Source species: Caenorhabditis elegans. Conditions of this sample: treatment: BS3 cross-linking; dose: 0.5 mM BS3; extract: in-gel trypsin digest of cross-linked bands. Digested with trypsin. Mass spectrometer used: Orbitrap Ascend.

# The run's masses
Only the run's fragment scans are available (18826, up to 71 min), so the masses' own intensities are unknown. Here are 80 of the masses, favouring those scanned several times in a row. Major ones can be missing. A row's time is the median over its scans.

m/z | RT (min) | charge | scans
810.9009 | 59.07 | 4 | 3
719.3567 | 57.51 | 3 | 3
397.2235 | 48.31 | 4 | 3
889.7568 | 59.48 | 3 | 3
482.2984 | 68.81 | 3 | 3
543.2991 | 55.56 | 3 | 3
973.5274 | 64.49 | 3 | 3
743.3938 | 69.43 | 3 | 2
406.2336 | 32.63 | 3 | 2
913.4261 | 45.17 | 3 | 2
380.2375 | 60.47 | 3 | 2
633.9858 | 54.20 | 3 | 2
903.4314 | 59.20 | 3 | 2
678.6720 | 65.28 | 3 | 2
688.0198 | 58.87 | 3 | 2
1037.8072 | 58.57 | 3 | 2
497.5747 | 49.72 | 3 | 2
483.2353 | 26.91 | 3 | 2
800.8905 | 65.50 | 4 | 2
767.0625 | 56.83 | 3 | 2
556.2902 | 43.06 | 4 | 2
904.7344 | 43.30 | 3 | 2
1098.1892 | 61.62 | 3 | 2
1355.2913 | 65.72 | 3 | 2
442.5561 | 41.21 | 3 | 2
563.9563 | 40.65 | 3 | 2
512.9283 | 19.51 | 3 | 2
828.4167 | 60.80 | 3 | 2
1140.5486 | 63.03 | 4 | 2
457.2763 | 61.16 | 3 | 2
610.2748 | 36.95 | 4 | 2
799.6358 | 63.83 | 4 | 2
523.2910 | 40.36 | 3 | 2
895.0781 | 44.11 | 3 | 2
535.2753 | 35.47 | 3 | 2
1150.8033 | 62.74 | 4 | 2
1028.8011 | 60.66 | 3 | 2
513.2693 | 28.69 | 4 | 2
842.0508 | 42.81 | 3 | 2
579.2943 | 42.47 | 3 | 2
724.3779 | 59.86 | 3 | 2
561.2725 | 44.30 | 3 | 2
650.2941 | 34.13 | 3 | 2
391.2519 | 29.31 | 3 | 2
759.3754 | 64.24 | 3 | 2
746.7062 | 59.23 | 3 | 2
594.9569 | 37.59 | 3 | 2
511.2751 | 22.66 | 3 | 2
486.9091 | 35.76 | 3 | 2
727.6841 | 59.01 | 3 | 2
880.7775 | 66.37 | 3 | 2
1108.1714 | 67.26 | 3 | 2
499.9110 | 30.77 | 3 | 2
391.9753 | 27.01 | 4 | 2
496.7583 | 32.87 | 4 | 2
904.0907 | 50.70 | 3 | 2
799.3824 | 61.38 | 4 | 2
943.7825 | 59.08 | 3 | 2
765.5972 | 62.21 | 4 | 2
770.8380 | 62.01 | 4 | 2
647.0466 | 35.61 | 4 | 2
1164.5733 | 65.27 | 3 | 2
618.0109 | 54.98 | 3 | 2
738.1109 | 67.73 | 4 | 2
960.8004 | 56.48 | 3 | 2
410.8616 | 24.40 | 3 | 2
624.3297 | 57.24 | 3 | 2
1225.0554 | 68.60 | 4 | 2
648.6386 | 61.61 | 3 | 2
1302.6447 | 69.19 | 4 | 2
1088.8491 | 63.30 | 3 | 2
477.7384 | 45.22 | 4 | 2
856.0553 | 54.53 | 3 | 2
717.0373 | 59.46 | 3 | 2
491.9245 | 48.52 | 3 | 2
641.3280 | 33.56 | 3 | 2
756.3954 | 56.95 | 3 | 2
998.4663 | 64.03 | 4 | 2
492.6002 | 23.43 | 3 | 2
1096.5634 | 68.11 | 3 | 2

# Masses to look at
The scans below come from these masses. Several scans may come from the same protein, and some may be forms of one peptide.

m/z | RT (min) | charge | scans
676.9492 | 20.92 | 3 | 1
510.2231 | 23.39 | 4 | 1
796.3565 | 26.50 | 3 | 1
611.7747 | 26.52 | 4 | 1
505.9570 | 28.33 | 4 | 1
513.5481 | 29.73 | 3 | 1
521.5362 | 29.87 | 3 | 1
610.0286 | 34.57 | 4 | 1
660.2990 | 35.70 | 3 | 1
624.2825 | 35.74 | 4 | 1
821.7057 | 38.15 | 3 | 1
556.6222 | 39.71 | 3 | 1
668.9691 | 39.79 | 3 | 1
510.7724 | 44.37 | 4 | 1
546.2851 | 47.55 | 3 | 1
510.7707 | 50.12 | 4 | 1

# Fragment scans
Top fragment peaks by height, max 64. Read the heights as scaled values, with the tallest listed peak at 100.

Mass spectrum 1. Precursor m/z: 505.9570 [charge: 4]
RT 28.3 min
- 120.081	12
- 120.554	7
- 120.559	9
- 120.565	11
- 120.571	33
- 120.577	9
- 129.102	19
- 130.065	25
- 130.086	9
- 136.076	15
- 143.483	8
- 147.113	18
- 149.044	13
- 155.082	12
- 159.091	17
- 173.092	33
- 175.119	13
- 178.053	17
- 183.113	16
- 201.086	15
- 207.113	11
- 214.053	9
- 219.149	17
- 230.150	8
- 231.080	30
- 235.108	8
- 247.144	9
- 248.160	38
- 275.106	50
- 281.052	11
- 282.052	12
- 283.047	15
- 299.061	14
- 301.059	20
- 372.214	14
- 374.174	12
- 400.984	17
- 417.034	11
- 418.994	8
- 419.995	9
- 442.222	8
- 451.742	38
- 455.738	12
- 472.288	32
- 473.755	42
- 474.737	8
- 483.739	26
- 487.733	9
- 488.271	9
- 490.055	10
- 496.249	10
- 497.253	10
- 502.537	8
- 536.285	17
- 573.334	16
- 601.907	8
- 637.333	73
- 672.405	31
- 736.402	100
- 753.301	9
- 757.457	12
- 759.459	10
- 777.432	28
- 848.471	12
Proposed sequence: AEEWGEDDEAIM(+15.99)KNDTK with an aluminium ion in place of three protons (+23.958 Da); the site is not settled
Posterior probability: 40%
Peak annotations:
- 120.081	12 (?)
- 120.554	7 (?)
- 120.559	9 (?)
- 120.565	11 (?)
- 120.571	33 (?)
- 120.577	9 (?)
- 129.102	19 (y1-H2O)
- 130.065	25 (?)
- 130.086	9 (y1-NH3)
- 136.076	15 (?)
- 143.483	8 (?)
- 147.113	18 (y1)
- 149.044	13 (?)
- 155.082	12 (?)
- 159.091	17 (immonium W)
- 173.092	33 (a2)
- 175.119	13 (?)
- 178.053	17 (?)
- 183.113	16 (?)
- 201.086	15 (b2)
- 207.113	11 (?)
- 214.053	9 (?)
- 219.149	17 (?)
- 230.150	8 (y2-H2O)
- 231.080	30 (?)
- 235.108	8 (?)
- 247.144	9 (?)
- 248.160	38 (y2)
- 275.106	50 (?)
- 281.052	11 (?)
- 282.052	12 (?)
- 283.047	15 (?)
- 299.061	14 (?)
- 301.059	20 (?)
- 372.214	14 (?)
- 374.174	12 (?)
- 400.984	17 (?)
- 417.034	11 (?)
- 418.994	8 (?)
- 419.995	9 (?)
- 442.222	8 (?)
- 451.742	38 (?)
- 455.738	12 (?)
- 472.288	32 (?)
- 473.755	42 (?)
- 474.737	8 (?)
- 483.739	26 (?)
- 487.733	9 (?)
- 488.271	9 (?)
- 490.055	10 (?)
- 496.249	10 (?)
- 497.253	10 (?)
- 502.537	8 (y13^3)
- 536.285	17 (?)
- 573.334	16 (?)
- 601.907	8 (?)
- 637.333	73 (?)
- 672.405	31 (?)
- 736.402	100 (?)
- 753.301	9 (y13^2)
- 757.457	12 (?)
- 759.459	10 (?)
- 777.432	28 (?)
- 848.471	12 (?)

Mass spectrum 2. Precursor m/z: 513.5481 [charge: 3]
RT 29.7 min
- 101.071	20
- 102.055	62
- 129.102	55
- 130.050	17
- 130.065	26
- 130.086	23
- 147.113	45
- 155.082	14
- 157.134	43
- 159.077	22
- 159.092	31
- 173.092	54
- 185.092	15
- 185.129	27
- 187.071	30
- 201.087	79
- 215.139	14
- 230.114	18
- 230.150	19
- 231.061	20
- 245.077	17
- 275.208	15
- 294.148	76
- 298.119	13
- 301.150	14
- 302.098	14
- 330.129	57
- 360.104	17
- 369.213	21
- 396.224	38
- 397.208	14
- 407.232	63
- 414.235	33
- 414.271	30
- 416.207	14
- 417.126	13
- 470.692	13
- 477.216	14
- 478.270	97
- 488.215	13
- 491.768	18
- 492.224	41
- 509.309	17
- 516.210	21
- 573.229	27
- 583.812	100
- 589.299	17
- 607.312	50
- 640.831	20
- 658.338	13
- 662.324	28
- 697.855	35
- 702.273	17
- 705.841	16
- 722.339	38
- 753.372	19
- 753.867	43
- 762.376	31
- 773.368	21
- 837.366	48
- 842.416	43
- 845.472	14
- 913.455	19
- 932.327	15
Proposed sequence: AEEWGEDDEAIM(+15.99)K
Posterior probability: 99%
Peak annotations:
- 101.071	20 (?)
- 102.055	62 (immonium E)
- 129.102	55 (y1-H2O)
- 130.050	17 (?)
- 130.065	26 (?)
- 130.086	23 (y1-NH3)
- 147.113	45 (y1)
- 155.082	14 (?)
- 157.134	43 (?)
- 159.077	22 (?)
- 159.092	31 (immonium W)
- 173.092	54 (a2)
- 185.092	15 (?)
- 185.129	27 (?)
- 187.071	30 (?)
- 201.087	79 (b2)
- 215.139	14 (?)
- 230.114	18 (?)
- 230.150	19 (y2-CH4SO)
- 231.061	20 (?)
- 245.077	17 (?)
- 275.208	15 (?)
- 294.148	76 (y2)
- 298.119	13 (?)
- 301.150	14 (?)
- 302.098	14 (int(GED))
- 330.129	57 (b3)
- 360.104	17 (int(EDD))
- 369.213	21 (?)
- 396.224	38 (?)
- 397.208	14 (?)
- 407.232	63 (y3)
- 414.235	33 (?)
- 414.271	30 (y4-CH4SO)
- 416.207	14 (?)
- 417.126	13 (int(GEDD))
- 470.692	13 (?)
- 477.216	14 (?)
- 478.270	97 (y4)
- 488.215	13 (a4)
- 491.768	18 (?)
- 492.224	41 (?)
- 509.309	17 (?)
- 516.210	21 (b4)
- 573.229	27 (b5)
- 583.812	100 (?)
- 589.299	17 (y5-H2O)
- 607.312	50 (y5)
- 640.831	20 (?)
- 658.338	13 (y6-CH4SO)
- 662.324	28 (?)
- 697.855	35 (?)
- 702.273	17 (b6)
- 705.841	16 (?)
- 722.339	38 (y6)
- 753.372	19 (?)
- 753.867	43 (?)
- 762.376	31 (?)
- 773.368	21 (y7-CH4SO)
- 837.366	48 (y7)
- 842.416	43 (?)
- 845.472	14 (?)
- 913.455	19 (?)
- 932.327	15 (b8)

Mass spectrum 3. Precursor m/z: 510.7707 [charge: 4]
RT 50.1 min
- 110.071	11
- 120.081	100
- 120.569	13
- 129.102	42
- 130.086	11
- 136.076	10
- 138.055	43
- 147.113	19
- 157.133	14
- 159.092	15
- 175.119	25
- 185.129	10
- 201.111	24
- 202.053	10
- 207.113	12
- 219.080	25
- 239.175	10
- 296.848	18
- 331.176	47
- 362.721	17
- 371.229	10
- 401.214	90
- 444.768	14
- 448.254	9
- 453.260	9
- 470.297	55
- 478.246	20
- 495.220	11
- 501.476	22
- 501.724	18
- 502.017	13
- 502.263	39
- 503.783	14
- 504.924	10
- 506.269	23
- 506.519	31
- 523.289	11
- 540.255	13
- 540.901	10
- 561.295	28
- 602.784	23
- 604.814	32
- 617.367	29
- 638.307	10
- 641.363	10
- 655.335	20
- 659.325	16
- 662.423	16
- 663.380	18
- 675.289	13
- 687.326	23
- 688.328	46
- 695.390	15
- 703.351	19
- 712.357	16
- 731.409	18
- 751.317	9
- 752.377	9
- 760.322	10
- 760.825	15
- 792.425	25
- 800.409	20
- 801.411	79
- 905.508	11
Proposed sequence: KLEVFNTSDTLESKVW(+15.99)K
Posterior probability: 75%
Peak annotations:
- 110.071	11 (?)
- 120.081	100 (immonium F)
- 120.569	13 (?)
- 129.102	42 (y1-H2O)
- 130.086	11 (y1-NH3)
- 136.076	10 (?)
- 138.055	43 (?)
- 147.113	19 (y1)
- 157.133	14 (?)
- 159.092	15 (immonium W)
- 175.119	25 (?)
- 185.129	10 (?)
- 201.111	24 (?)
- 202.053	10 (?)
- 207.113	12 (?)
- 219.080	25 (?)
- 239.175	10 (?)
- 296.848	18 (?)
- 331.176	47 (y2-H2O)
- 362.721	17 (?)
- 371.229	10 (b3)
- 401.214	90 (?)
- 444.768	14 (?)
- 448.254	9 (y3)
- 453.260	9 (y7^2)
- 470.297	55 (b4)
- 478.246	20 (?)
- 495.220	11 (?)
- 501.476	22 (?)
- 501.724	18 (?)
- 502.017	13 (?)
- 502.263	39 (?)
- 503.783	14 (y8^2)
- 504.924	10 (?)
- 506.269	23 (p-H2O^4)
- 506.519	31 (p-NH3^4)
- 523.289	11 (?)
- 540.255	13 (?)
- 540.901	10 (?)
- 561.295	28 (y9^2)
- 602.784	23 (?)
- 604.814	32 (y10^2)
- 617.367	29 (b5)
- 638.307	10 (?)
- 641.363	10 (?)
- 655.335	20 (y11^2)
- 659.325	16 (?)
- 662.423	16 (?)
- 663.380	18 (y5)
- 675.289	13 (?)
- 687.326	23 (?)
- 688.328	46 (?)
- 695.390	15 (?)
- 703.351	19 (y12-H2O^2)
- 712.357	16 (y12^2)
- 731.409	18 (b6)
- 751.317	9 (?)
- 752.377	9 (?)
- 760.322	10 (?)
- 760.825	15 (?)
- 792.425	25 (y6)
- 800.409	20 (?)
- 801.411	79 (?)
- 905.508	11 (y7)

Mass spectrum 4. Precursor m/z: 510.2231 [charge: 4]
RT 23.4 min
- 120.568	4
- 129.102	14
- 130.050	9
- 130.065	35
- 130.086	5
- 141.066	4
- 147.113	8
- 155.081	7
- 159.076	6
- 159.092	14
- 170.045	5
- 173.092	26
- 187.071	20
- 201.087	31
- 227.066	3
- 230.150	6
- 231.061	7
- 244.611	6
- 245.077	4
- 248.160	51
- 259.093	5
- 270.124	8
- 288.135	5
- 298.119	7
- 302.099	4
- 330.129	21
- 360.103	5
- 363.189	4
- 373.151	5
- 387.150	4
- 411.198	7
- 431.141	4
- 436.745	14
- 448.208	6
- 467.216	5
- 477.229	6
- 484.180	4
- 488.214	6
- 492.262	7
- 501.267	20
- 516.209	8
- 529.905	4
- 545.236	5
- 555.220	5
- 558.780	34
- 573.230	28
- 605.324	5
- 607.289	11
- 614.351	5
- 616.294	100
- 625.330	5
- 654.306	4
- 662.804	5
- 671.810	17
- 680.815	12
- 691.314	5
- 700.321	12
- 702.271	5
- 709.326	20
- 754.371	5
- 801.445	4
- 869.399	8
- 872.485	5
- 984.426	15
Proposed sequence: unassigned

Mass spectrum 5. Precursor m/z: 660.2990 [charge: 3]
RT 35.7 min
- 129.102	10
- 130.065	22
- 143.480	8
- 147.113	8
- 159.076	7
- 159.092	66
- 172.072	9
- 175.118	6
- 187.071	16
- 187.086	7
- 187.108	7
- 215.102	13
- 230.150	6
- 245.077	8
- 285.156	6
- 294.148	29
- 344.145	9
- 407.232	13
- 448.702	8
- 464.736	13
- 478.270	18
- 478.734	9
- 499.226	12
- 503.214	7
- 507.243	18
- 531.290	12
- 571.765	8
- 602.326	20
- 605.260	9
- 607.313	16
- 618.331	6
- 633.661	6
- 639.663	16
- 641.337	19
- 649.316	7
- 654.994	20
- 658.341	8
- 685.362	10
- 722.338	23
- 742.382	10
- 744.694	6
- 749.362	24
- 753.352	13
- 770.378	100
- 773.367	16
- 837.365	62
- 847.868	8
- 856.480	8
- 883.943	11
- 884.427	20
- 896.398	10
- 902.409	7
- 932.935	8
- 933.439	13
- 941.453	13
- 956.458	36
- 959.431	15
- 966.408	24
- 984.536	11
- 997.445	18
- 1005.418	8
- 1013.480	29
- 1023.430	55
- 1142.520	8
Compared with scan 2, this peptide measures about 440.25 Da heavier. The peaks in common include scan 2's y1, y2, y3, y4, y5, y6 and y7. Moved by the same mass: that scan's b2 to 641.34 (b6 here), b3 to 770.38 (b7 here), b4 to 956.46 (b8 here), b5 to 1013.48 (b9 here), b6 to 1142.52 (b10 here).
Proposed sequence: NGIRAEEWGEDDEAIM(+15.99)K
Posterior probability: 99%
Peak annotations:
- 129.102	10 (y1-H2O)
- 130.065	22 (?)
- 143.480	8 (?)
- 147.113	8 (y1)
- 159.076	7 (int(GE-CO))
- 159.092	66 (immonium W)
- 172.072	9 (b2)
- 175.118	6 (?)
- 187.071	16 (int(GE))
- 187.086	7 (?)
- 187.108	7 (?)
- 215.102	13 (?)
- 230.150	6 (y2-CH4SO)
- 245.077	8 (int(ED))
- 285.156	6 (b3)
- 294.148	29 (y2)
- 344.145	9 (?)
- 407.232	13 (y3)
- 448.702	8 (?)
- 464.736	13 (?)
- 478.270	18 (y4)
- 478.734	9 (b8^2)
- 499.226	12 (?)
- 503.214	7 (y9-H2O^2)
- 507.243	18 (b9^2)
- 531.290	12 (?)
- 571.765	8 (b10^2)
- 602.326	20 (?)
- 605.260	9 (y10^2)
- 607.313	16 (y5)
- 618.331	6 (?)
- 633.661	6 (?)
- 639.663	16 (?)
- 641.337	19 (b6)
- 649.316	7 (?)
- 654.994	20 (?)
- 658.341	8 (y6-CH4SO)
- 685.362	10 (?)
- 722.338	23 (y6)
- 742.382	10 (a7)
- 744.694	6 (?)
- 749.362	24 (?)
- 753.352	13 (b7-NH3)
- 770.378	100 (b7)
- 773.367	16 (y7-CH4SO)
- 837.365	62 (y7)
- 847.868	8 (y14^2)
- 856.480	8 (?)
- 883.943	11 (?)
- 884.427	20 (?)
- 896.398	10 (?)
- 902.409	7 (y8-CH4SO)
- 932.935	8 (?)
- 933.439	13 (?)
- 941.453	13 (?)
- 956.458	36 (b8)
- 959.431	15 (y9-CH4SO)
- 966.408	24 (y8)
- 984.536	11 (?)
- 997.445	18 (?)
- 1005.418	8 (y9-H2O)
- 1013.480	29 (b9)
- 1023.430	55 (y9)
- 1142.520	8 (b10)
Likely also present: VDELKGTLQTM(+15.99)M(+15.99)AENIR (3+), giving 175.12 = y1, 215.10 = b2, 344.15 = b3, 531.29 = y4, 602.33 = y5, 749.36 = y6, 856.48 = b8, 896.40 = y7, 984.54 = b9, 997.45 = y8

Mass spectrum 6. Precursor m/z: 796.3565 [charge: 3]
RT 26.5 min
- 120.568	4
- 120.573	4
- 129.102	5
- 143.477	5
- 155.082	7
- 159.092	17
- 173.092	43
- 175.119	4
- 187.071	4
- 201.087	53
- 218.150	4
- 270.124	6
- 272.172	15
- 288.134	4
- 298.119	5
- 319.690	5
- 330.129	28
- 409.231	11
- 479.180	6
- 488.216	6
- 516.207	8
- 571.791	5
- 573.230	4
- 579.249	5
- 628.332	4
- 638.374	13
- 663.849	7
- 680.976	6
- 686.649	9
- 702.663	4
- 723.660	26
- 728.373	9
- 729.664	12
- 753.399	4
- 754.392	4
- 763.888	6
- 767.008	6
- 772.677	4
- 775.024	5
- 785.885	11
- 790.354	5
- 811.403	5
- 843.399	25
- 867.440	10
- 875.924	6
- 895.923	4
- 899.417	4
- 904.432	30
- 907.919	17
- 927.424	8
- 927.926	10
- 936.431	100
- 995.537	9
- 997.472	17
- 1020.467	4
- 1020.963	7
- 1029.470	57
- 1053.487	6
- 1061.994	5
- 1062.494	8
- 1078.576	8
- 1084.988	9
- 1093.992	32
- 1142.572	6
Against scan 2, the neutral mass is about 848.43 Da heavier. Recurring here: scan 2's b2, b3, b4 and b5. Shifted by that mass: scan 2's y1 to 995.54 (y8 here), y2 to 1142.57 (y9 here).
Proposed sequence: AEEWGEDDEAIM(+15.99)KNDTKHPR
Posterior probability: 99%
Peak annotations:
- 120.568	4 (?)
- 120.573	4 (?)
- 129.102	5 (?)
- 143.477	5 (?)
- 155.082	7 (?)
- 159.092	17 (immonium W)
- 173.092	43 (a2)
- 175.119	4 (y1)
- 187.071	4 (int(GE))
- 201.087	53 (b2)
- 218.150	4 (?)
- 270.124	6 (?)
- 272.172	15 (y2)
- 288.134	4 (?)
- 298.119	5 (?)
- 319.690	5 (y5^2)
- 330.129	28 (b3)
- 409.231	11 (y3)
- 479.180	6 (?)
- 488.216	6 (a4)
- 516.207	8 (b4)
- 571.791	5 (y9^2)
- 573.230	4 (b5)
- 579.249	5 (?)
- 628.332	4 (y10^2)
- 638.374	13 (y5)
- 663.849	7 (y11^2)
- 680.976	6 (?)
- 686.649	9 (y17^3)
- 702.663	4 (?)
- 723.660	26 (?)
- 728.373	9 (y12^2)
- 729.664	12 (y18^3)
- 753.399	4 (y6)
- 754.392	4 (?)
- 763.888	6 (?)
- 767.008	6 (?)
- 772.677	4 (y19^3)
- 775.024	5 (p-CH4SO^3)
- 785.885	11 (y13^2)
- 790.354	5 (p-H2O^3)
- 811.403	5 (y14-CH4SO^2)
- 843.399	25 (y14^2)
- 867.440	10 (y7)
- 875.924	6 (y15-CH4SO^2)
- 895.923	4 (?)
- 899.417	4 (?)
- 904.432	30 (y16-CH4SO^2)
- 907.919	17 (y15^2)
- 927.424	8 (y16-H2O^2)
- 927.926	10 (y16-NH3^2)
- 936.431	100 (y16^2)
- 995.537	9 (y8)
- 997.472	17 (y17-CH4SO^2)
- 1020.467	4 (y17-H2O^2)
- 1020.963	7 (y17-NH3^2)
- 1029.470	57 (y17^2)
- 1053.487	6 (?)
- 1061.994	5 (y18-CH4SO^2)
- 1062.494	8 (y18-CH4SO^2 iso1)
- 1078.576	8 (y9-CH4SO)
- 1084.988	9 (y18-H2O^2)
- 1093.992	32 (y18^2)
- 1142.572	6 (y9)

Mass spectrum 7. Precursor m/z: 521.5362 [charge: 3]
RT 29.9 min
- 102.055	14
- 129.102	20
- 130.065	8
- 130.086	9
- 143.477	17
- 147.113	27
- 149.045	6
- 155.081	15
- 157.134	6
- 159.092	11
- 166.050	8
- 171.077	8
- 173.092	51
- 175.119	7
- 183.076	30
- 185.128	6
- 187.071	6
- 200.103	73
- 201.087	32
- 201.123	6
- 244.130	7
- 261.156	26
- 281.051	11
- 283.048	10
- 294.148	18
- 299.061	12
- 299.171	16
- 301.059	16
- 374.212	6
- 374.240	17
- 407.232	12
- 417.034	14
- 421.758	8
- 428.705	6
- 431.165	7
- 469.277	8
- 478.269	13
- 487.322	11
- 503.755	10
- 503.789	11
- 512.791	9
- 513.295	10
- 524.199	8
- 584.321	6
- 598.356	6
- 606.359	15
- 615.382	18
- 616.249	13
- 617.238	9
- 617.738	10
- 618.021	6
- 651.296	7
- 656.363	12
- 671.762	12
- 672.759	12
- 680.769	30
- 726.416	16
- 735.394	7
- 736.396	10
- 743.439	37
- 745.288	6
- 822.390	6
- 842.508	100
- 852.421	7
Against scan 2, this peptide measures about 23.96 Da heavier. The peaks in common include that scan's b2, y1, y2, y3 and y4.
Proposed sequence: AEEWGEDDEAIM(+15.99)K and an aluminium ion in place of three protons (+23.958 Da), position not fixed by the fragments
Posterior probability: 90%
Peak annotations:
- 102.055	14 (immonium E)
- 129.102	20 (y1-H2O)
- 130.065	8 (?)
- 130.086	9 (y1-NH3)
- 143.477	17 (?)
- 147.113	27 (y1)
- 149.045	6 (?)
- 155.081	15 (?)
- 157.134	6 (?)
- 159.092	11 (immonium W)
- 166.050	8 (?)
- 171.077	8 (?)
- 173.092	51 (a2)
- 175.119	7 (?)
- 183.076	30 (b2-H2O)
- 185.128	6 (?)
- 187.071	6 (?)
- 200.103	73 (?)
- 201.087	32 (b2)
- 201.123	6 (?)
- 244.130	7 (?)
- 261.156	26 (?)
- 281.051	11 (?)
- 283.048	10 (?)
- 294.148	18 (y2)
- 299.061	12 (?)
- 299.171	16 (?)
- 301.059	16 (?)
- 374.212	6 (?)
- 374.240	17 (?)
- 407.232	12 (y3)
- 417.034	14 (?)
- 421.758	8 (?)
- 428.705	6 (?)
- 431.165	7 (y7^2)
- 469.277	8 (?)
- 478.269	13 (y4)
- 487.322	11 (?)
- 503.755	10 (?)
- 503.789	11 (?)
- 512.791	9 (?)
- 513.295	10 (?)
- 524.199	8 (y9^2)
- 584.321	6 (?)
- 598.356	6 (?)
- 606.359	15 (?)
- 615.382	18 (?)
- 616.249	13 (?)
- 617.238	9 (y10^2)
- 617.738	10 (y10^2 iso1)
- 618.021	6 (?)
- 651.296	7 (?)
- 656.363	12 (?)
- 671.762	12 (?)
- 672.759	12 (y11-H2O^2)
- 680.769	30 (?)
- 726.416	16 (?)
- 735.394	7 (?)
- 736.396	10 (?)
- 743.439	37 (?)
- 745.288	6 (?)
- 822.390	6 (?)
- 842.508	100 (?)
- 852.421	7 (?)

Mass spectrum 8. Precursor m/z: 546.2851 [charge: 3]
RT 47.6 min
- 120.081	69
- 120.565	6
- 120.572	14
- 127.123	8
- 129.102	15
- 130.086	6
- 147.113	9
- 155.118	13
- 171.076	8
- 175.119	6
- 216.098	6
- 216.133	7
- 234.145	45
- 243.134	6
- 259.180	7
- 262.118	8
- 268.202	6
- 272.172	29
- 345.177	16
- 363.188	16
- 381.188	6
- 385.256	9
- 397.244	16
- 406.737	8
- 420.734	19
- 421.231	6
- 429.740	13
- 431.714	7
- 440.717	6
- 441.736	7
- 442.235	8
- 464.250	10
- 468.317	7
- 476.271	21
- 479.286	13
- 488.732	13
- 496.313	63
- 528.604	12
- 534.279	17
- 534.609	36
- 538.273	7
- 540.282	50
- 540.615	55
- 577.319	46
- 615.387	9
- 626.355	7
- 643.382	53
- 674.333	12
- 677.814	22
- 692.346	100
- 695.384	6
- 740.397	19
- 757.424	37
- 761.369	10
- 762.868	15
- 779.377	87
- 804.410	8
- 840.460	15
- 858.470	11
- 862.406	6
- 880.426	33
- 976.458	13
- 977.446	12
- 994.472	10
Proposed sequence: (+26.02)-KLEVFNTSDTLESK
Posterior probability: 90%
Peak annotations:
- 120.081	69 (immonium F)
- 120.565	6 (?)
- 120.572	14 (?)
- 127.123	8 (a1)
- 129.102	15 (y1-H2O)
- 130.086	6 (y1-NH3)
- 147.113	9 (y1)
- 155.118	13 (b1)
- 171.076	8 (?)
- 175.119	6 (?)
- 216.098	6 (int(NT))
- 216.133	7 (y2-H2O)
- 234.145	45 (y2)
- 243.134	6 (int(LE))
- 259.180	7 (?)
- 262.118	8 (int(FN))
- 268.202	6 (b2)
- 272.172	29 (?)
- 345.177	16 (y3-H2O)
- 363.188	16 (y3)
- 381.188	6 (y7-H2O^2)
- 385.256	9 (?)
- 397.244	16 (b3)
- 406.737	8 (?)
- 420.734	19 (b7-H2O^2)
- 421.231	6 (b7-NH3^2)
- 429.740	13 (b7^2)
- 431.714	7 (y8-H2O^2)
- 440.717	6 (y8^2)
- 441.736	7 (?)
- 442.235	8 (?)
- 464.250	10 (b8-H2O^2)
- 468.317	7 (a4)
- 476.271	21 (y4)
- 479.286	13 (b4-NH3)
- 488.732	13 (y9-H2O^2)
- 496.313	63 (b4)
- 528.604	12 (?)
- 534.279	17 (?)
- 534.609	36 (?)
- 538.273	7 (?)
- 540.282	50 (p-H2O^3)
- 540.615	55 (p-NH3^3)
- 577.319	46 (y5)
- 615.387	9 (a5)
- 626.355	7 (b5-NH3)
- 643.382	53 (b5)
- 674.333	12 (y6-H2O)
- 677.814	22 (?)
- 692.346	100 (y6)
- 695.384	6 (?)
- 740.397	19 (b6-NH3)
- 757.424	37 (b6)
- 761.369	10 (y7-H2O)
- 762.868	15 (?)
- 779.377	87 (y7)
- 804.410	8 (?)
- 840.460	15 (b7-H2O)
- 858.470	11 (b7)
- 862.406	6 (?)
- 880.426	33 (y8)
- 976.458	13 (y9-H2O)
- 977.446	12 (y9-NH3)
- 994.472	10 (y9)

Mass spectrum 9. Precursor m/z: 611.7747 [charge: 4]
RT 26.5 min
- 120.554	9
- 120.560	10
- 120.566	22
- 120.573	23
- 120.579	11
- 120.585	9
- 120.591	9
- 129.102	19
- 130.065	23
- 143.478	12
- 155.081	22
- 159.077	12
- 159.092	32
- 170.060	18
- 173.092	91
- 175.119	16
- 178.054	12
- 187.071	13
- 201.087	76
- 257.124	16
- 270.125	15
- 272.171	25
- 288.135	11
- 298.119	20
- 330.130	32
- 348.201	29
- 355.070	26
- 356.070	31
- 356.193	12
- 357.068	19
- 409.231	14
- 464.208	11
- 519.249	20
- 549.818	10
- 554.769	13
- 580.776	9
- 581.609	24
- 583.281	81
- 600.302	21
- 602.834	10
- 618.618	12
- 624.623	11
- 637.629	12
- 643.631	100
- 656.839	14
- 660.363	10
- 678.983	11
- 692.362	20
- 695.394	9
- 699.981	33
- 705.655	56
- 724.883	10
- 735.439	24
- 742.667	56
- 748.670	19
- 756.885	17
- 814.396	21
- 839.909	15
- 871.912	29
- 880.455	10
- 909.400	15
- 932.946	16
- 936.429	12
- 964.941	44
Against scan 6, the neutral mass is about 57.02 Da heavier. Shared peaks include that scan's b2, b3, y1, y2 and y3. Moved by the same mass, divided by the ion's charge: scan 6's y5 to 695.39, y5^2 to 348.20, y9^2 to 600.30, y10^2 to 656.84, y11^2 to 692.36.
Proposed sequence: AEEWGEDDEAIM(+15.99)KNDTK(+57.02)HPR
Posterior probability: 70%
Peak annotations:
- 120.554	9 (?)
- 120.560	10 (?)
- 120.566	22 (?)
- 120.573	23 (?)
- 120.579	11 (?)
- 120.585	9 (?)
- 120.591	9 (?)
- 129.102	19 (?)
- 130.065	23 (?)
- 143.478	12 (?)
- 155.081	22 (?)
- 159.077	12 (int(GE-CO))
- 159.092	32 (immonium W)
- 170.060	18 (?)
- 173.092	91 (a2)
- 175.119	16 (y1)
- 178.054	12 (?)
- 187.071	13 (int(GE))
- 201.087	76 (b2)
- 257.124	16 (?)
- 270.125	15 (?)
- 272.171	25 (y2)
- 288.135	11 (?)
- 298.119	20 (?)
- 330.130	32 (b3)
- 348.201	29 (y5^2)
- 355.070	26 (?)
- 356.070	31 (?)
- 356.193	12 (?)
- 357.068	19 (?)
- 409.231	14 (y3)
- 464.208	11 (?)
- 519.249	20 (?)
- 549.818	10 (?)
- 554.769	13 (?)
- 580.776	9 (?)
- 581.609	24 (y14^3)
- 583.281	81 (?)
- 600.302	21 (y9^2)
- 602.834	10 (?)
- 618.618	12 (?)
- 624.623	11 (y15^3)
- 637.629	12 (?)
- 643.631	100 (y16^3)
- 656.839	14 (y10^2)
- 660.363	10 (y11-CH4SO^2)
- 678.983	11 (?)
- 692.362	20 (y11^2)
- 695.394	9 (y5)
- 699.981	33 (?)
- 705.655	56 (y17^3)
- 724.883	10 (y12-CH4SO^2)
- 735.439	24 (?)
- 742.667	56 (?)
- 748.670	19 (y18^3)
- 756.885	17 (y12^2)
- 814.396	21 (y13^2)
- 839.909	15 (y14-CH4SO^2)
- 871.912	29 (y14^2)
- 880.455	10 (?)
- 909.400	15 (?)
- 932.946	16 (y16-CH4SO^2)
- 936.429	12 (y15^2)
- 964.941	44 (y16^2)

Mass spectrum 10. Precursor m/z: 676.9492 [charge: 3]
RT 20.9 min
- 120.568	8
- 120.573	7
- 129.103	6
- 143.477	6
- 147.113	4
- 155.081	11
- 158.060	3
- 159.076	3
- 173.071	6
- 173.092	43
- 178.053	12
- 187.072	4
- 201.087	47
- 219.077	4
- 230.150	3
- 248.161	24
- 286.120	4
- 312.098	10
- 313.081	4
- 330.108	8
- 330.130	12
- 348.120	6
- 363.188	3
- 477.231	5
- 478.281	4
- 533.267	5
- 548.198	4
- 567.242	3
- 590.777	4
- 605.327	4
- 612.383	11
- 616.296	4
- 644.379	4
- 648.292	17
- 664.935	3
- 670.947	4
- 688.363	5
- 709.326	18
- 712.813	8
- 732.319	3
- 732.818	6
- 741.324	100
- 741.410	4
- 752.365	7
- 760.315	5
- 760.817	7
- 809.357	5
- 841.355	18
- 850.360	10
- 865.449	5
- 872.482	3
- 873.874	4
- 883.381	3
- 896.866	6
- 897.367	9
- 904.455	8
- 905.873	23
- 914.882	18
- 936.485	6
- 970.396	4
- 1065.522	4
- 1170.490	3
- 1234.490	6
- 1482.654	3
Compared with scan 6, this peptide measures about 358.22 Da lighter. Shared peaks include scan 6's b2 and b3. Moved by the same mass, divided by the ion's charge: that scan's y17^2 to 850.36 (y14^2 here), y17^3 to 567.24 (y14^3 here), y18^2 to 914.88 (y15^2 here).
Proposed sequence: AEEW(+31.99)GEDDEAIM(+15.99)KNDTK
Posterior probability: 90%
Peak annotations:
- 120.568	8 (?)
- 120.573	7 (?)
- 129.103	6 (y1-H2O)
- 143.477	6 (?)
- 147.113	4 (y1)
- 155.081	11 (?)
- 158.060	3 (?)
- 159.076	3 (int(GE-CO))
- 173.071	6 (?)
- 173.092	43 (a2)
- 178.053	12 (?)
- 187.072	4 (int(GE))
- 201.087	47 (b2)
- 219.077	4 (?)
- 230.150	3 (y2-H2O)
- 248.161	24 (y2)
- 286.120	4 (?)
- 312.098	10 (?)
- 313.081	4 (?)
- 330.108	8 (int(EW(+31.99)-H2O))
- 330.130	12 (b3)
- 348.120	6 (int(EW(+31.99)))
- 363.188	3 (y3)
- 477.231	5 (y4)
- 478.281	4 (?)
- 533.267	5 (y9^2)
- 548.198	4 (b4)
- 567.242	3 (y14^3)
- 590.777	4 (y10^2)
- 605.327	4 (y5)
- 612.383	11 (?)
- 616.296	4 (y11-CH4SO^2)
- 644.379	4 (?)
- 648.292	17 (y11^2)
- 664.935	3 (?)
- 670.947	4 (p-H2O^3)
- 688.363	5 (y6-CH4SO)
- 709.326	18 (y13-CH4SO^2)
- 712.813	8 (y12^2)
- 732.319	3 (y13-H2O^2)
- 732.818	6 (y13-NH3^2)
- 741.324	100 (y13^2)
- 741.410	4 (?)
- 752.365	7 (y6)
- 760.315	5 (?)
- 760.817	7 (?)
- 809.357	5 (?)
- 841.355	18 (y14-H2O^2)
- 850.360	10 (y14^2)
- 865.449	5 (y7)
- 872.482	3 (y8-CH4SO)
- 873.874	4 (?)
- 883.381	3 (?)
- 896.866	6 (?)
- 897.367	9 (?)
- 904.455	8 (?)
- 905.873	23 (y15-H2O^2)
- 914.882	18 (y15^2)
- 936.485	6 (y8)
- 970.396	4 (y16-H2O^2)
- 1065.522	4 (y9)
- 1170.490	3 (?)
- 1234.490	6 (?)
- 1482.654	3 (?)

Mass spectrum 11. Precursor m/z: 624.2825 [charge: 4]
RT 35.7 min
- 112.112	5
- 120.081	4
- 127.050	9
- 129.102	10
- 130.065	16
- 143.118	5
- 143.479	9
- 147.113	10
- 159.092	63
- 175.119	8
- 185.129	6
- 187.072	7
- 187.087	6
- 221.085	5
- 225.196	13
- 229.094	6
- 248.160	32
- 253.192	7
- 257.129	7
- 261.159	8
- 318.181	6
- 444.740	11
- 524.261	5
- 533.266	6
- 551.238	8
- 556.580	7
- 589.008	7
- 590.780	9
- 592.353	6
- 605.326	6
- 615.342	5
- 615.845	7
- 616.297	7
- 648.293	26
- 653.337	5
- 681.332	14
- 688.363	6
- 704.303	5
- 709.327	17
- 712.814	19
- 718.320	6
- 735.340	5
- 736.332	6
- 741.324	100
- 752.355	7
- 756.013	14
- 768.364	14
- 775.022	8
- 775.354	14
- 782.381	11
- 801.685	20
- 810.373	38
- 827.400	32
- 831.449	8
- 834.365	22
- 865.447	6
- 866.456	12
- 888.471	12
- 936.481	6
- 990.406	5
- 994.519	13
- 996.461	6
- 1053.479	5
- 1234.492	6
Against scan 10, this peptide measures about 465.28 Da heavier. Shared peaks include that scan's y6, y7, y8, y9^2, y10^2, y11^2, y12^2 and y13^2.
Proposed sequence: (+57.02)-NGIRAEEWGEDDEAIM(+15.99)KNDTK
Posterior probability: 75%
Not ruled out: NGIRAE(+57.02)EWGEDDEAIM(+15.99)KNDTK (5%)
The site of the modification is ambiguous.
Peak annotations, assuming the first:
- 112.112	5 (?)
- 120.081	4 (?)
- 127.050	9 (?)
- 129.102	10 (y1-H2O)
- 130.065	16 (?)
- 143.118	5 (?)
- 143.479	9 (?)
- 147.113	10 (y1)
- 159.092	63 (immonium W)
- 175.119	8 (?)
- 185.129	6 (int(AI))
- 187.072	7 (int(GE))
- 187.087	6 (?)
- 221.085	5 (?)
- 225.196	13 (?)
- 229.094	6 (b2)
- 248.160	32 (y2)
- 253.192	7 (?)
- 257.129	7 (?)
- 261.159	8 (?)
- 318.181	6 (?)
- 444.740	11 (?)
- 524.261	5 (y9-H2O^2)
- 533.266	6 (y9^2)
- 551.238	8 (?)
- 556.580	7 (y14^3)
- 589.008	7 (?)
- 590.780	9 (y10^2)
- 592.353	6 (?)
- 605.326	6 (y5)
- 615.342	5 (?)
- 615.845	7 (?)
- 616.297	7 (y11-CH4SO^2)
- 648.293	26 (y11^2)
- 653.337	5 (?)
- 681.332	14 (b6-NH3)
- 688.363	6 (y6-CH4SO)
- 704.303	5 (y12-NH3^2)
- 709.327	17 (y13-CH4SO^2)
- 712.814	19 (y12^2)
- 718.320	6 (y18^3)
- 735.340	5 (y6-NH3)
- 736.332	6 (?)
- 741.324	100 (y13^2)
- 752.355	7 (y6)
- 756.013	14 (y19^3)
- 768.364	14 (?)
- 775.022	8 (y20^3)
- 775.354	14 (y20^3 iso1)
- 782.381	11 (?)
- 801.685	20 (?)
- 810.373	38 (b7-NH3)
- 827.400	32 (b7)
- 831.449	8 (?)
- 834.365	22 (y14^2)
- 865.447	6 (y7)
- 866.456	12 (?)
- 888.471	12 (?)
- 936.481	6 (y8)
- 990.406	5 (y17-NH3^2)
- 994.519	13 (?)
- 996.461	6 (b8-NH3)
- 1053.479	5 (b9-NH3)
- 1234.492	6 (?)

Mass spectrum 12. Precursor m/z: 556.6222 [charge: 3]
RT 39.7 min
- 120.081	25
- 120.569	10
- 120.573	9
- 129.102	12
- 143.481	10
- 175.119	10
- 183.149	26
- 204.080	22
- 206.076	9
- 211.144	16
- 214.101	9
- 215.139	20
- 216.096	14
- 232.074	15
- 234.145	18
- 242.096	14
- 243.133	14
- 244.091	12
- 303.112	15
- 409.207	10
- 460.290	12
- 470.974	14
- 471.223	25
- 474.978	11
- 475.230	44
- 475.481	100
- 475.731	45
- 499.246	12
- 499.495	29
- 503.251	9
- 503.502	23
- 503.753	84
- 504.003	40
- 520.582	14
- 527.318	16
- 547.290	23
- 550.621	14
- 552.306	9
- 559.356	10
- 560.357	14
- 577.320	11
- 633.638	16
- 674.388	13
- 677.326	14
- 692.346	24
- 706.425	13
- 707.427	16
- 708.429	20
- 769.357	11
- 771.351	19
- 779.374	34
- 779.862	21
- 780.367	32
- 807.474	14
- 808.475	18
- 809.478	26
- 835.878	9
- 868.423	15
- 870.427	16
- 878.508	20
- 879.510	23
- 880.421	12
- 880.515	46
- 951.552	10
Proposed sequence: K(+57.02)LEVFNTSDTLESK
Posterior probability: 20%
Not ruled out: KLE(+57.02)VFNTSDTLESK (10%); (+57.02)-KLEVFNTSDTLESK (5%)
The site of the modification is ambiguous.
Peak annotations, assuming the first:
- 120.081	25 (immonium F)
- 120.569	10 (?)
- 120.573	9 (?)
- 129.102	12 (y1-H2O)
- 143.481	10 (?)
- 175.119	10 (?)
- 183.149	26 (?)
- 204.080	22 (?)
- 206.076	9 (?)
- 211.144	16 (?)
- 214.101	9 (?)
- 215.139	20 (?)
- 216.096	14 (?)
- 232.074	15 (?)
- 234.145	18 (y2)
- 242.096	14 (?)
- 243.133	14 (?)
- 244.091	12 (?)
- 303.112	15 (?)
- 409.207	10 (?)
- 460.290	12 (?)
- 470.974	14 (?)
- 471.223	25 (?)
- 474.978	11 (?)
- 475.230	44 (?)
- 475.481	100 (?)
- 475.731	45 (?)
- 499.246	12 (?)
- 499.495	29 (?)
- 503.251	9 (?)
- 503.502	23 (?)
- 503.753	84 (?)
- 504.003	40 (?)
- 520.582	14 (?)
- 527.318	16 (b4)
- 547.290	23 (?)
- 550.621	14 (p-H2O^3)
- 552.306	9 (?)
- 559.356	10 (?)
- 560.357	14 (?)
- 577.320	11 (y5)
- 633.638	16 (?)
- 674.388	13 (b5)
- 677.326	14 (?)
- 692.346	24 (y6)
- 706.425	13 (?)
- 707.427	16 (?)
- 708.429	20 (?)
- 769.357	11 (?)
- 771.351	19 (?)
- 779.374	34 (y7)
- 779.862	21 (?)
- 780.367	32 (?)
- 807.474	14 (?)
- 808.475	18 (?)
- 809.478	26 (?)
- 835.878	9 (?)
- 868.423	15 (?)
- 870.427	16 (?)
- 878.508	20 (?)
- 879.510	23 (?)
- 880.421	12 (y8)
- 880.515	46 (?)
- 951.552	10 (?)

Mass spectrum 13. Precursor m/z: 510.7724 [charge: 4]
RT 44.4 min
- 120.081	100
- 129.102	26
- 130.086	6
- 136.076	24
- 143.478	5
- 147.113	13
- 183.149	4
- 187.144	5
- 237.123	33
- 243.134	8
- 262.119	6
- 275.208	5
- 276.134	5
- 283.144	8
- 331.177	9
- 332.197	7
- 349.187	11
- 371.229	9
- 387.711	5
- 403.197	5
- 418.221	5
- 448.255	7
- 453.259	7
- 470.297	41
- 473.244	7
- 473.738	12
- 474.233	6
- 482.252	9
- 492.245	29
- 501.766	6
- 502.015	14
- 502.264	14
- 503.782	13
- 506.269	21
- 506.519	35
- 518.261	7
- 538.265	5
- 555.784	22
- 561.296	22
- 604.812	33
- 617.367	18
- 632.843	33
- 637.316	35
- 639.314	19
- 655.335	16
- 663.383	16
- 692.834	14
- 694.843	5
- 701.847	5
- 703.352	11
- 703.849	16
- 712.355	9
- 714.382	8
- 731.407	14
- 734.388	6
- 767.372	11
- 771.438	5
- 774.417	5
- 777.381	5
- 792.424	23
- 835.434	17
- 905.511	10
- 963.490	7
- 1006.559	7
Proposed sequence: KLEVFNTSDTLESKVW(+15.99)K
Posterior probability: 90%
Peak annotations:
- 120.081	100 (immonium F)
- 129.102	26 (y1-H2O)
- 130.086	6 (y1-NH3)
- 136.076	24 (?)
- 143.478	5 (?)
- 147.113	13 (y1)
- 183.149	4 (?)
- 187.144	5 (?)
- 237.123	33 (?)
- 243.134	8 (int(LE))
- 262.119	6 (int(FN))
- 275.208	5 (?)
- 276.134	5 (?)
- 283.144	8 (?)
- 331.177	9 (y2-H2O)
- 332.197	7 (y5^2)
- 349.187	11 (y2)
- 371.229	9 (b3)
- 387.711	5 (y6-H2O^2)
- 403.197	5 (?)
- 418.221	5 (?)
- 448.255	7 (y3)
- 453.259	7 (y7^2)
- 470.297	41 (b4)
- 473.244	7 (?)
- 473.738	12 (?)
- 474.233	6 (?)
- 482.252	9 (?)
- 492.245	29 (?)
- 501.766	6 (?)
- 502.015	14 (?)
- 502.264	14 (?)
- 503.782	13 (y8^2)
- 506.269	21 (p-H2O^4)
- 506.519	35 (p-NH3^4)
- 518.261	7 (?)
- 538.265	5 (?)
- 555.784	22 (?)
- 561.296	22 (y9^2)
- 604.812	33 (y10^2)
- 617.367	18 (b5)
- 632.843	33 (?)
- 637.316	35 (?)
- 639.314	19 (?)
- 655.335	16 (y11^2)
- 663.383	16 (y5)
- 692.834	14 (?)
- 694.843	5 (?)
- 701.847	5 (?)
- 703.352	11 (y12-H2O^2)
- 703.849	16 (y12-NH3^2)
- 712.355	9 (y12^2)
- 714.382	8 (b6-NH3)
- 731.407	14 (b6)
- 734.388	6 (?)
- 767.372	11 (?)
- 771.438	5 (?)
- 774.417	5 (y6-H2O)
- 777.381	5 (y13-NH3^2)
- 792.424	23 (y6)
- 835.434	17 (?)
- 905.511	10 (y7)
- 963.490	7 (?)
- 1006.559	7 (y8)

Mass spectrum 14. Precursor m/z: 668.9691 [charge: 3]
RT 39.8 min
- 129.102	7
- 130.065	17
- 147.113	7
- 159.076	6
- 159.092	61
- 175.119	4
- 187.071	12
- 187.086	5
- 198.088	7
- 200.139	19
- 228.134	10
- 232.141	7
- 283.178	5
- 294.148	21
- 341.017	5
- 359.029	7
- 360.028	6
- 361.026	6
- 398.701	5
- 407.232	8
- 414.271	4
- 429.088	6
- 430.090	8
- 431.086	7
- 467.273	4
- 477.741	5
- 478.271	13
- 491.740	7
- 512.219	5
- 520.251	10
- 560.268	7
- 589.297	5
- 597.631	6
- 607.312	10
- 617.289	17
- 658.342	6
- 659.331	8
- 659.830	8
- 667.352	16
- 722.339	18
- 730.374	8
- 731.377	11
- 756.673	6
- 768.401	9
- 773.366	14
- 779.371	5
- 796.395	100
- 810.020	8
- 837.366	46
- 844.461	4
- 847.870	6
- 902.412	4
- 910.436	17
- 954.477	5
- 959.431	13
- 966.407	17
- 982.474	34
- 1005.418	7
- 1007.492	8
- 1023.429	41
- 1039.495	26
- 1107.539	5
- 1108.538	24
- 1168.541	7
Against scan 5, the neutral mass is about 26.01 Da heavier. Shared peaks include that scan's y3, y4, y5, y6, y7, y8, y9 and y14^2. Moved by the same mass, divided by the ion's charge: that scan's b2 to 198.09, b6 to 667.35, b7 to 796.40, b8 to 982.47, b8^2 to 491.74.
Proposed sequence: (+26.02)-NGIRAEEWGEDDEAIM(+15.99)K
Posterior probability: 80%
Peak annotations:
- 129.102	7 (y1-H2O)
- 130.065	17 (?)
- 147.113	7 (y1)
- 159.076	6 (int(GE-CO))
- 159.092	61 (immonium W)
- 175.119	4 (?)
- 187.071	12 (int(GE))
- 187.086	5 (?)
- 198.088	7 (b2)
- 200.139	19 (?)
- 228.134	10 (?)
- 232.141	7 (?)
- 283.178	5 (a3)
- 294.148	21 (y2)
- 341.017	5 (?)
- 359.029	7 (?)
- 360.028	6 (?)
- 361.026	6 (?)
- 398.701	5 (b7^2)
- 407.232	8 (y3)
- 414.271	4 (y4-CH4SO)
- 429.088	6 (?)
- 430.090	8 (?)
- 431.086	7 (?)
- 467.273	4 (b4)
- 477.741	5 (?)
- 478.271	13 (y4)
- 491.740	7 (b8^2)
- 512.219	5 (y9^2)
- 520.251	10 (b9^2)
- 560.268	7 (?)
- 589.297	5 (y5-H2O)
- 597.631	6 (?)
- 607.312	10 (y5)
- 617.289	17 (?)
- 658.342	6 (y6-CH4SO)
- 659.331	8 (?)
- 659.830	8 (?)
- 667.352	16 (b6)
- 722.339	18 (y6)
- 730.374	8 (?)
- 731.377	11 (?)
- 756.673	6 (?)
- 768.401	9 (a7)
- 773.366	14 (y7-CH4SO)
- 779.371	5 (b7-NH3)
- 796.395	100 (b7)
- 810.020	8 (?)
- 837.366	46 (y7)
- 844.461	4 (?)
- 847.870	6 (y14^2)
- 902.412	4 (y8-CH4SO)
- 910.436	17 (?)
- 954.477	5 (a8)
- 959.431	13 (y9-CH4SO)
- 966.407	17 (y8)
- 982.474	34 (b8)
- 1005.418	7 (y9-H2O)
- 1007.492	8 (?)
- 1023.429	41 (y9)
- 1039.495	26 (b9)
- 1107.539	5 (?)
- 1108.538	24 (?)
- 1168.541	7 (b10)

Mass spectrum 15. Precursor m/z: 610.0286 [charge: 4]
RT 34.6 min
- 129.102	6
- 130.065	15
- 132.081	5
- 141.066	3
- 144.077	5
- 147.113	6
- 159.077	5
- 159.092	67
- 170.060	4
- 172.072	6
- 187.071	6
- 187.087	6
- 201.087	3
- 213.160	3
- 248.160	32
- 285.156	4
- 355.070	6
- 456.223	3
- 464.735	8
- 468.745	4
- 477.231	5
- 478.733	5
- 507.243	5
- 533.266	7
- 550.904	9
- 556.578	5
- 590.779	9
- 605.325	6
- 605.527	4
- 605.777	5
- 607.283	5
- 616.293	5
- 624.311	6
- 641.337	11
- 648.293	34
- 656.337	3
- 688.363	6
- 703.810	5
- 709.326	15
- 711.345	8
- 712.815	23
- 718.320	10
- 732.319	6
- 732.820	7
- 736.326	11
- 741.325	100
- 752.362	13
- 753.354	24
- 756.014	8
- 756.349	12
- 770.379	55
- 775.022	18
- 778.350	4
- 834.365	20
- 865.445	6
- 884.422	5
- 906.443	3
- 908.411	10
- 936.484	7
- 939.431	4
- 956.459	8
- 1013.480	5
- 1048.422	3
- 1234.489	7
Compared with scan 5, this peptide measures about 458.21 Da heavier. Shared peaks include scan 5's b3, b6, b7, b8, b8^2, b9, b9^2 and y1. Shifted by that mass, divided by the ion's charge: that scan's y2 to 752.36 (y6 here), y3 to 865.45 (y7 here), y4 to 936.48 (y8 here), y10^2 to 834.37 (y14^2 here).
Proposed sequence: NGIRAEEWGEDDEAIM(+15.99)KNDTK
Posterior probability: 99%
Peak annotations:
- 129.102	6 (y1-H2O)
- 130.065	15 (?)
- 132.081	5 (?)
- 141.066	3 (?)
- 144.077	5 (a2)
- 147.113	6 (y1)
- 159.077	5 (int(GE-CO))
- 159.092	67 (immonium W)
- 170.060	4 (?)
- 172.072	6 (b2)
- 187.071	6 (int(GE))
- 187.087	6 (?)
- 201.087	3 (int(AE))
- 213.160	3 (?)
- 248.160	32 (y2)
- 285.156	4 (b3)
- 355.070	6 (?)
- 456.223	3 (?)
- 464.735	8 (?)
- 468.745	4 (y8^2)
- 477.231	5 (y4)
- 478.733	5 (b8^2)
- 507.243	5 (b9^2)
- 533.266	7 (y9^2)
- 550.904	9 (?)
- 556.578	5 (y14^3)
- 590.779	9 (y10^2)
- 605.325	6 (y5)
- 605.527	4 (p-H2O^4)
- 605.777	5 (p-NH3^4)
- 607.283	5 (?)
- 616.293	5 (y11-CH4SO^2)
- 624.311	6 (b6-NH3)
- 641.337	11 (b6)
- 648.293	34 (y11^2)
- 656.337	3 (?)
- 688.363	6 (y6-CH4SO)
- 703.810	5 (y12-H2O^2)
- 709.326	15 (y13-CH4SO^2)
- 711.345	8 (?)
- 712.815	23 (y12^2)
- 718.320	10 (y18^3)
- 732.319	6 (y13-H2O^2)
- 732.820	7 (y13-H2O^2 iso1)
- 736.326	11 (?)
- 741.325	100 (y13^2)
- 752.362	13 (y6)
- 753.354	24 (b7-NH3)
- 756.014	8 (y19^3)
- 756.349	12 (y19^3 iso1)
- 770.379	55 (b7)
- 775.022	18 (y20^3)
- 778.350	4 (?)
- 834.365	20 (y14^2)
- 865.445	6 (y7)
- 884.422	5 (?)
- 906.443	3 (?)
- 908.411	10 (?)
- 936.484	7 (y8)
- 939.431	4 (b8-NH3)
- 956.459	8 (b8)
- 1013.480	5 (b9)
- 1048.422	3 (?)
- 1234.489	7 (?)

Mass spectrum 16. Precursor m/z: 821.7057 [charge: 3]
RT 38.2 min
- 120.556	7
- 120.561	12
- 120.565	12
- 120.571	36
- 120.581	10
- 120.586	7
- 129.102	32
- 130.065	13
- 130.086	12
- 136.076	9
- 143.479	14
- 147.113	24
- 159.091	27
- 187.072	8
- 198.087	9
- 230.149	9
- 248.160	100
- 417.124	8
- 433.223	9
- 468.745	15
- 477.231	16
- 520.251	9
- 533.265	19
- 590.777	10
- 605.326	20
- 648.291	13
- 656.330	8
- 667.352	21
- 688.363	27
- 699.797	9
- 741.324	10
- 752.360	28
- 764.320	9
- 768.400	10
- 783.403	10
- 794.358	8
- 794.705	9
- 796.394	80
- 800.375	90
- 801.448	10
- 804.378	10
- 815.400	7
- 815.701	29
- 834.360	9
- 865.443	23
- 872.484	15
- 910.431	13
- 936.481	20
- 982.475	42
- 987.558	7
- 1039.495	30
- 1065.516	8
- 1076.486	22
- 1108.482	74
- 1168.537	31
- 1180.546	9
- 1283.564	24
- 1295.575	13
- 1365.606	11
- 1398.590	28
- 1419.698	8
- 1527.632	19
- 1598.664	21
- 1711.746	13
Relative to scan 15, the neutral mass is about 26.01 Da heavier. Recurring here: scan 15's y7, y8, y8^2, y9^2, y10^2, y11^2, y13^2 and y14^2. Shifted by that mass: scan 15's b2 to 198.09, b6 to 667.35, b7 to 796.39, b8 to 982.48, b9 to 1039.50.
Proposed sequence: (+26.02)-NGIRAEEWGEDDEAIM(+15.99)KNDTK
Posterior probability: 80%
Peak annotations:
- 120.556	7 (?)
- 120.561	12 (?)
- 120.565	12 (?)
- 120.571	36 (?)
- 120.581	10 (?)
- 120.586	7 (?)
- 129.102	32 (y1-H2O)
- 130.065	13 (?)
- 130.086	12 (y1-NH3)
- 136.076	9 (?)
- 143.479	14 (?)
- 147.113	24 (y1)
- 159.091	27 (immonium W)
- 187.072	8 (int(GE))
- 198.087	9 (b2)
- 230.149	9 (y2-H2O)
- 248.160	100 (y2)
- 417.124	8 (int(GEDD))
- 433.223	9 (y7^2)
- 468.745	15 (y8^2)
- 477.231	16 (y4)
- 520.251	9 (b9^2)
- 533.265	19 (y9^2)
- 590.777	10 (y10^2)
- 605.326	20 (y5)
- 648.291	13 (y11^2)
- 656.330	8 (?)
- 667.352	21 (b6)
- 688.363	27 (y6-CH4SO)
- 699.797	9 (b12^2)
- 741.324	10 (y13^2)
- 752.360	28 (y6)
- 764.320	9 (b13^2)
- 768.400	10 (a7)
- 783.403	10 (?)
- 794.358	8 (?)
- 794.705	9 (?)
- 796.394	80 (b7)
- 800.375	90 (p-CH4SO^3)
- 801.448	10 (y7-CH4SO)
- 804.378	10 (?)
- 815.400	7 (?)
- 815.701	29 (p-H2O^3)
- 834.360	9 (y14^2)
- 865.443	23 (y7)
- 872.484	15 (y8-CH4SO)
- 910.431	13 (?)
- 936.481	20 (y8)
- 982.475	42 (b8)
- 987.558	7 (?)
- 1039.495	30 (b9)
- 1065.516	8 (y9)
- 1076.486	22 (?)
- 1108.482	74 (b19^2)
- 1168.537	31 (b10)
- 1180.546	9 (y10)
- 1283.564	24 (b11)
- 1295.575	13 (y11)
- 1365.606	11 (?)
- 1398.590	28 (b12)
- 1419.698	8 (?)
- 1527.632	19 (b13)
- 1598.664	21 (b14)
- 1711.746	13 (b15)

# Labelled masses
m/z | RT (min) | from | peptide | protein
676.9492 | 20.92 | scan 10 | AEEW(+31.99)GEDDEAIM(+15.99)KNDTK | dpy-26
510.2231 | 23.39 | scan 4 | not assigned | -
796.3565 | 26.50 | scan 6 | AEEWGEDDEAIM(+15.99)KNDTKHPR | dpy-26
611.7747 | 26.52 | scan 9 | AEEWGEDDEAIM(+15.99)KNDTK(+57.02)HPR (uncertain) | dpy-26, if the peptide is right
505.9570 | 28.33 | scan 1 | AEEWGEDDEAIM(+15.99)KNDTK with an aluminium ion in place of three protons (+23.958 Da) (unlocalised) (only a guess) | dpy-26, if the peptide is right
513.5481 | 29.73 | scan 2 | AEEWGEDDEAIM(+15.99)K | dpy-26
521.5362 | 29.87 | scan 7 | AEEWGEDDEAIM(+15.99)K with an aluminium ion in place of three protons (+23.958 Da) (unlocalised) | dpy-26
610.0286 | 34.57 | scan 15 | NGIRAEEWGEDDEAIM(+15.99)KNDTK | dpy-26
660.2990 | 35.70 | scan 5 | NGIRAEEWGEDDEAIM(+15.99)K | dpy-26
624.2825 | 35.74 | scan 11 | (+57.02)-NGIRAEEWGEDDEAIM(+15.99)KNDTK (uncertain) | dpy-26, if the peptide is right
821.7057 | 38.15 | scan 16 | (+26.02)-NGIRAEEWGEDDEAIM(+15.99)KNDTK (uncertain) | dpy-26, if the peptide is right
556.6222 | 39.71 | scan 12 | K(+57.02)LEVFNTSDTLESK (only a guess) | dpy-26, if the peptide is right
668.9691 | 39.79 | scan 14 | (+26.02)-NGIRAEEWGEDDEAIM(+15.99)K (uncertain) | dpy-26, if the peptide is right
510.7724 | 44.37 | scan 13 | KLEVFNTSDTLESKVW(+15.99)K | dpy-26
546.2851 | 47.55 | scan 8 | (+26.02)-KLEVFNTSDTLESK | dpy-26
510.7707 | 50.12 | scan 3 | KLEVFNTSDTLESKVW(+15.99)K (uncertain) | dpy-26, if the peptide is right

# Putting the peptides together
- Scans 2, 5, 6, 7, 8, 10, 13 and 15: 7 peptides of Condensin complex subunit dpy-26 (dpy-26, G5EGE9). These scans cover residues 484-524 of its 1263 residues. Scans 1, 3, 9, 11, 12, 14 and 16 may belong here too.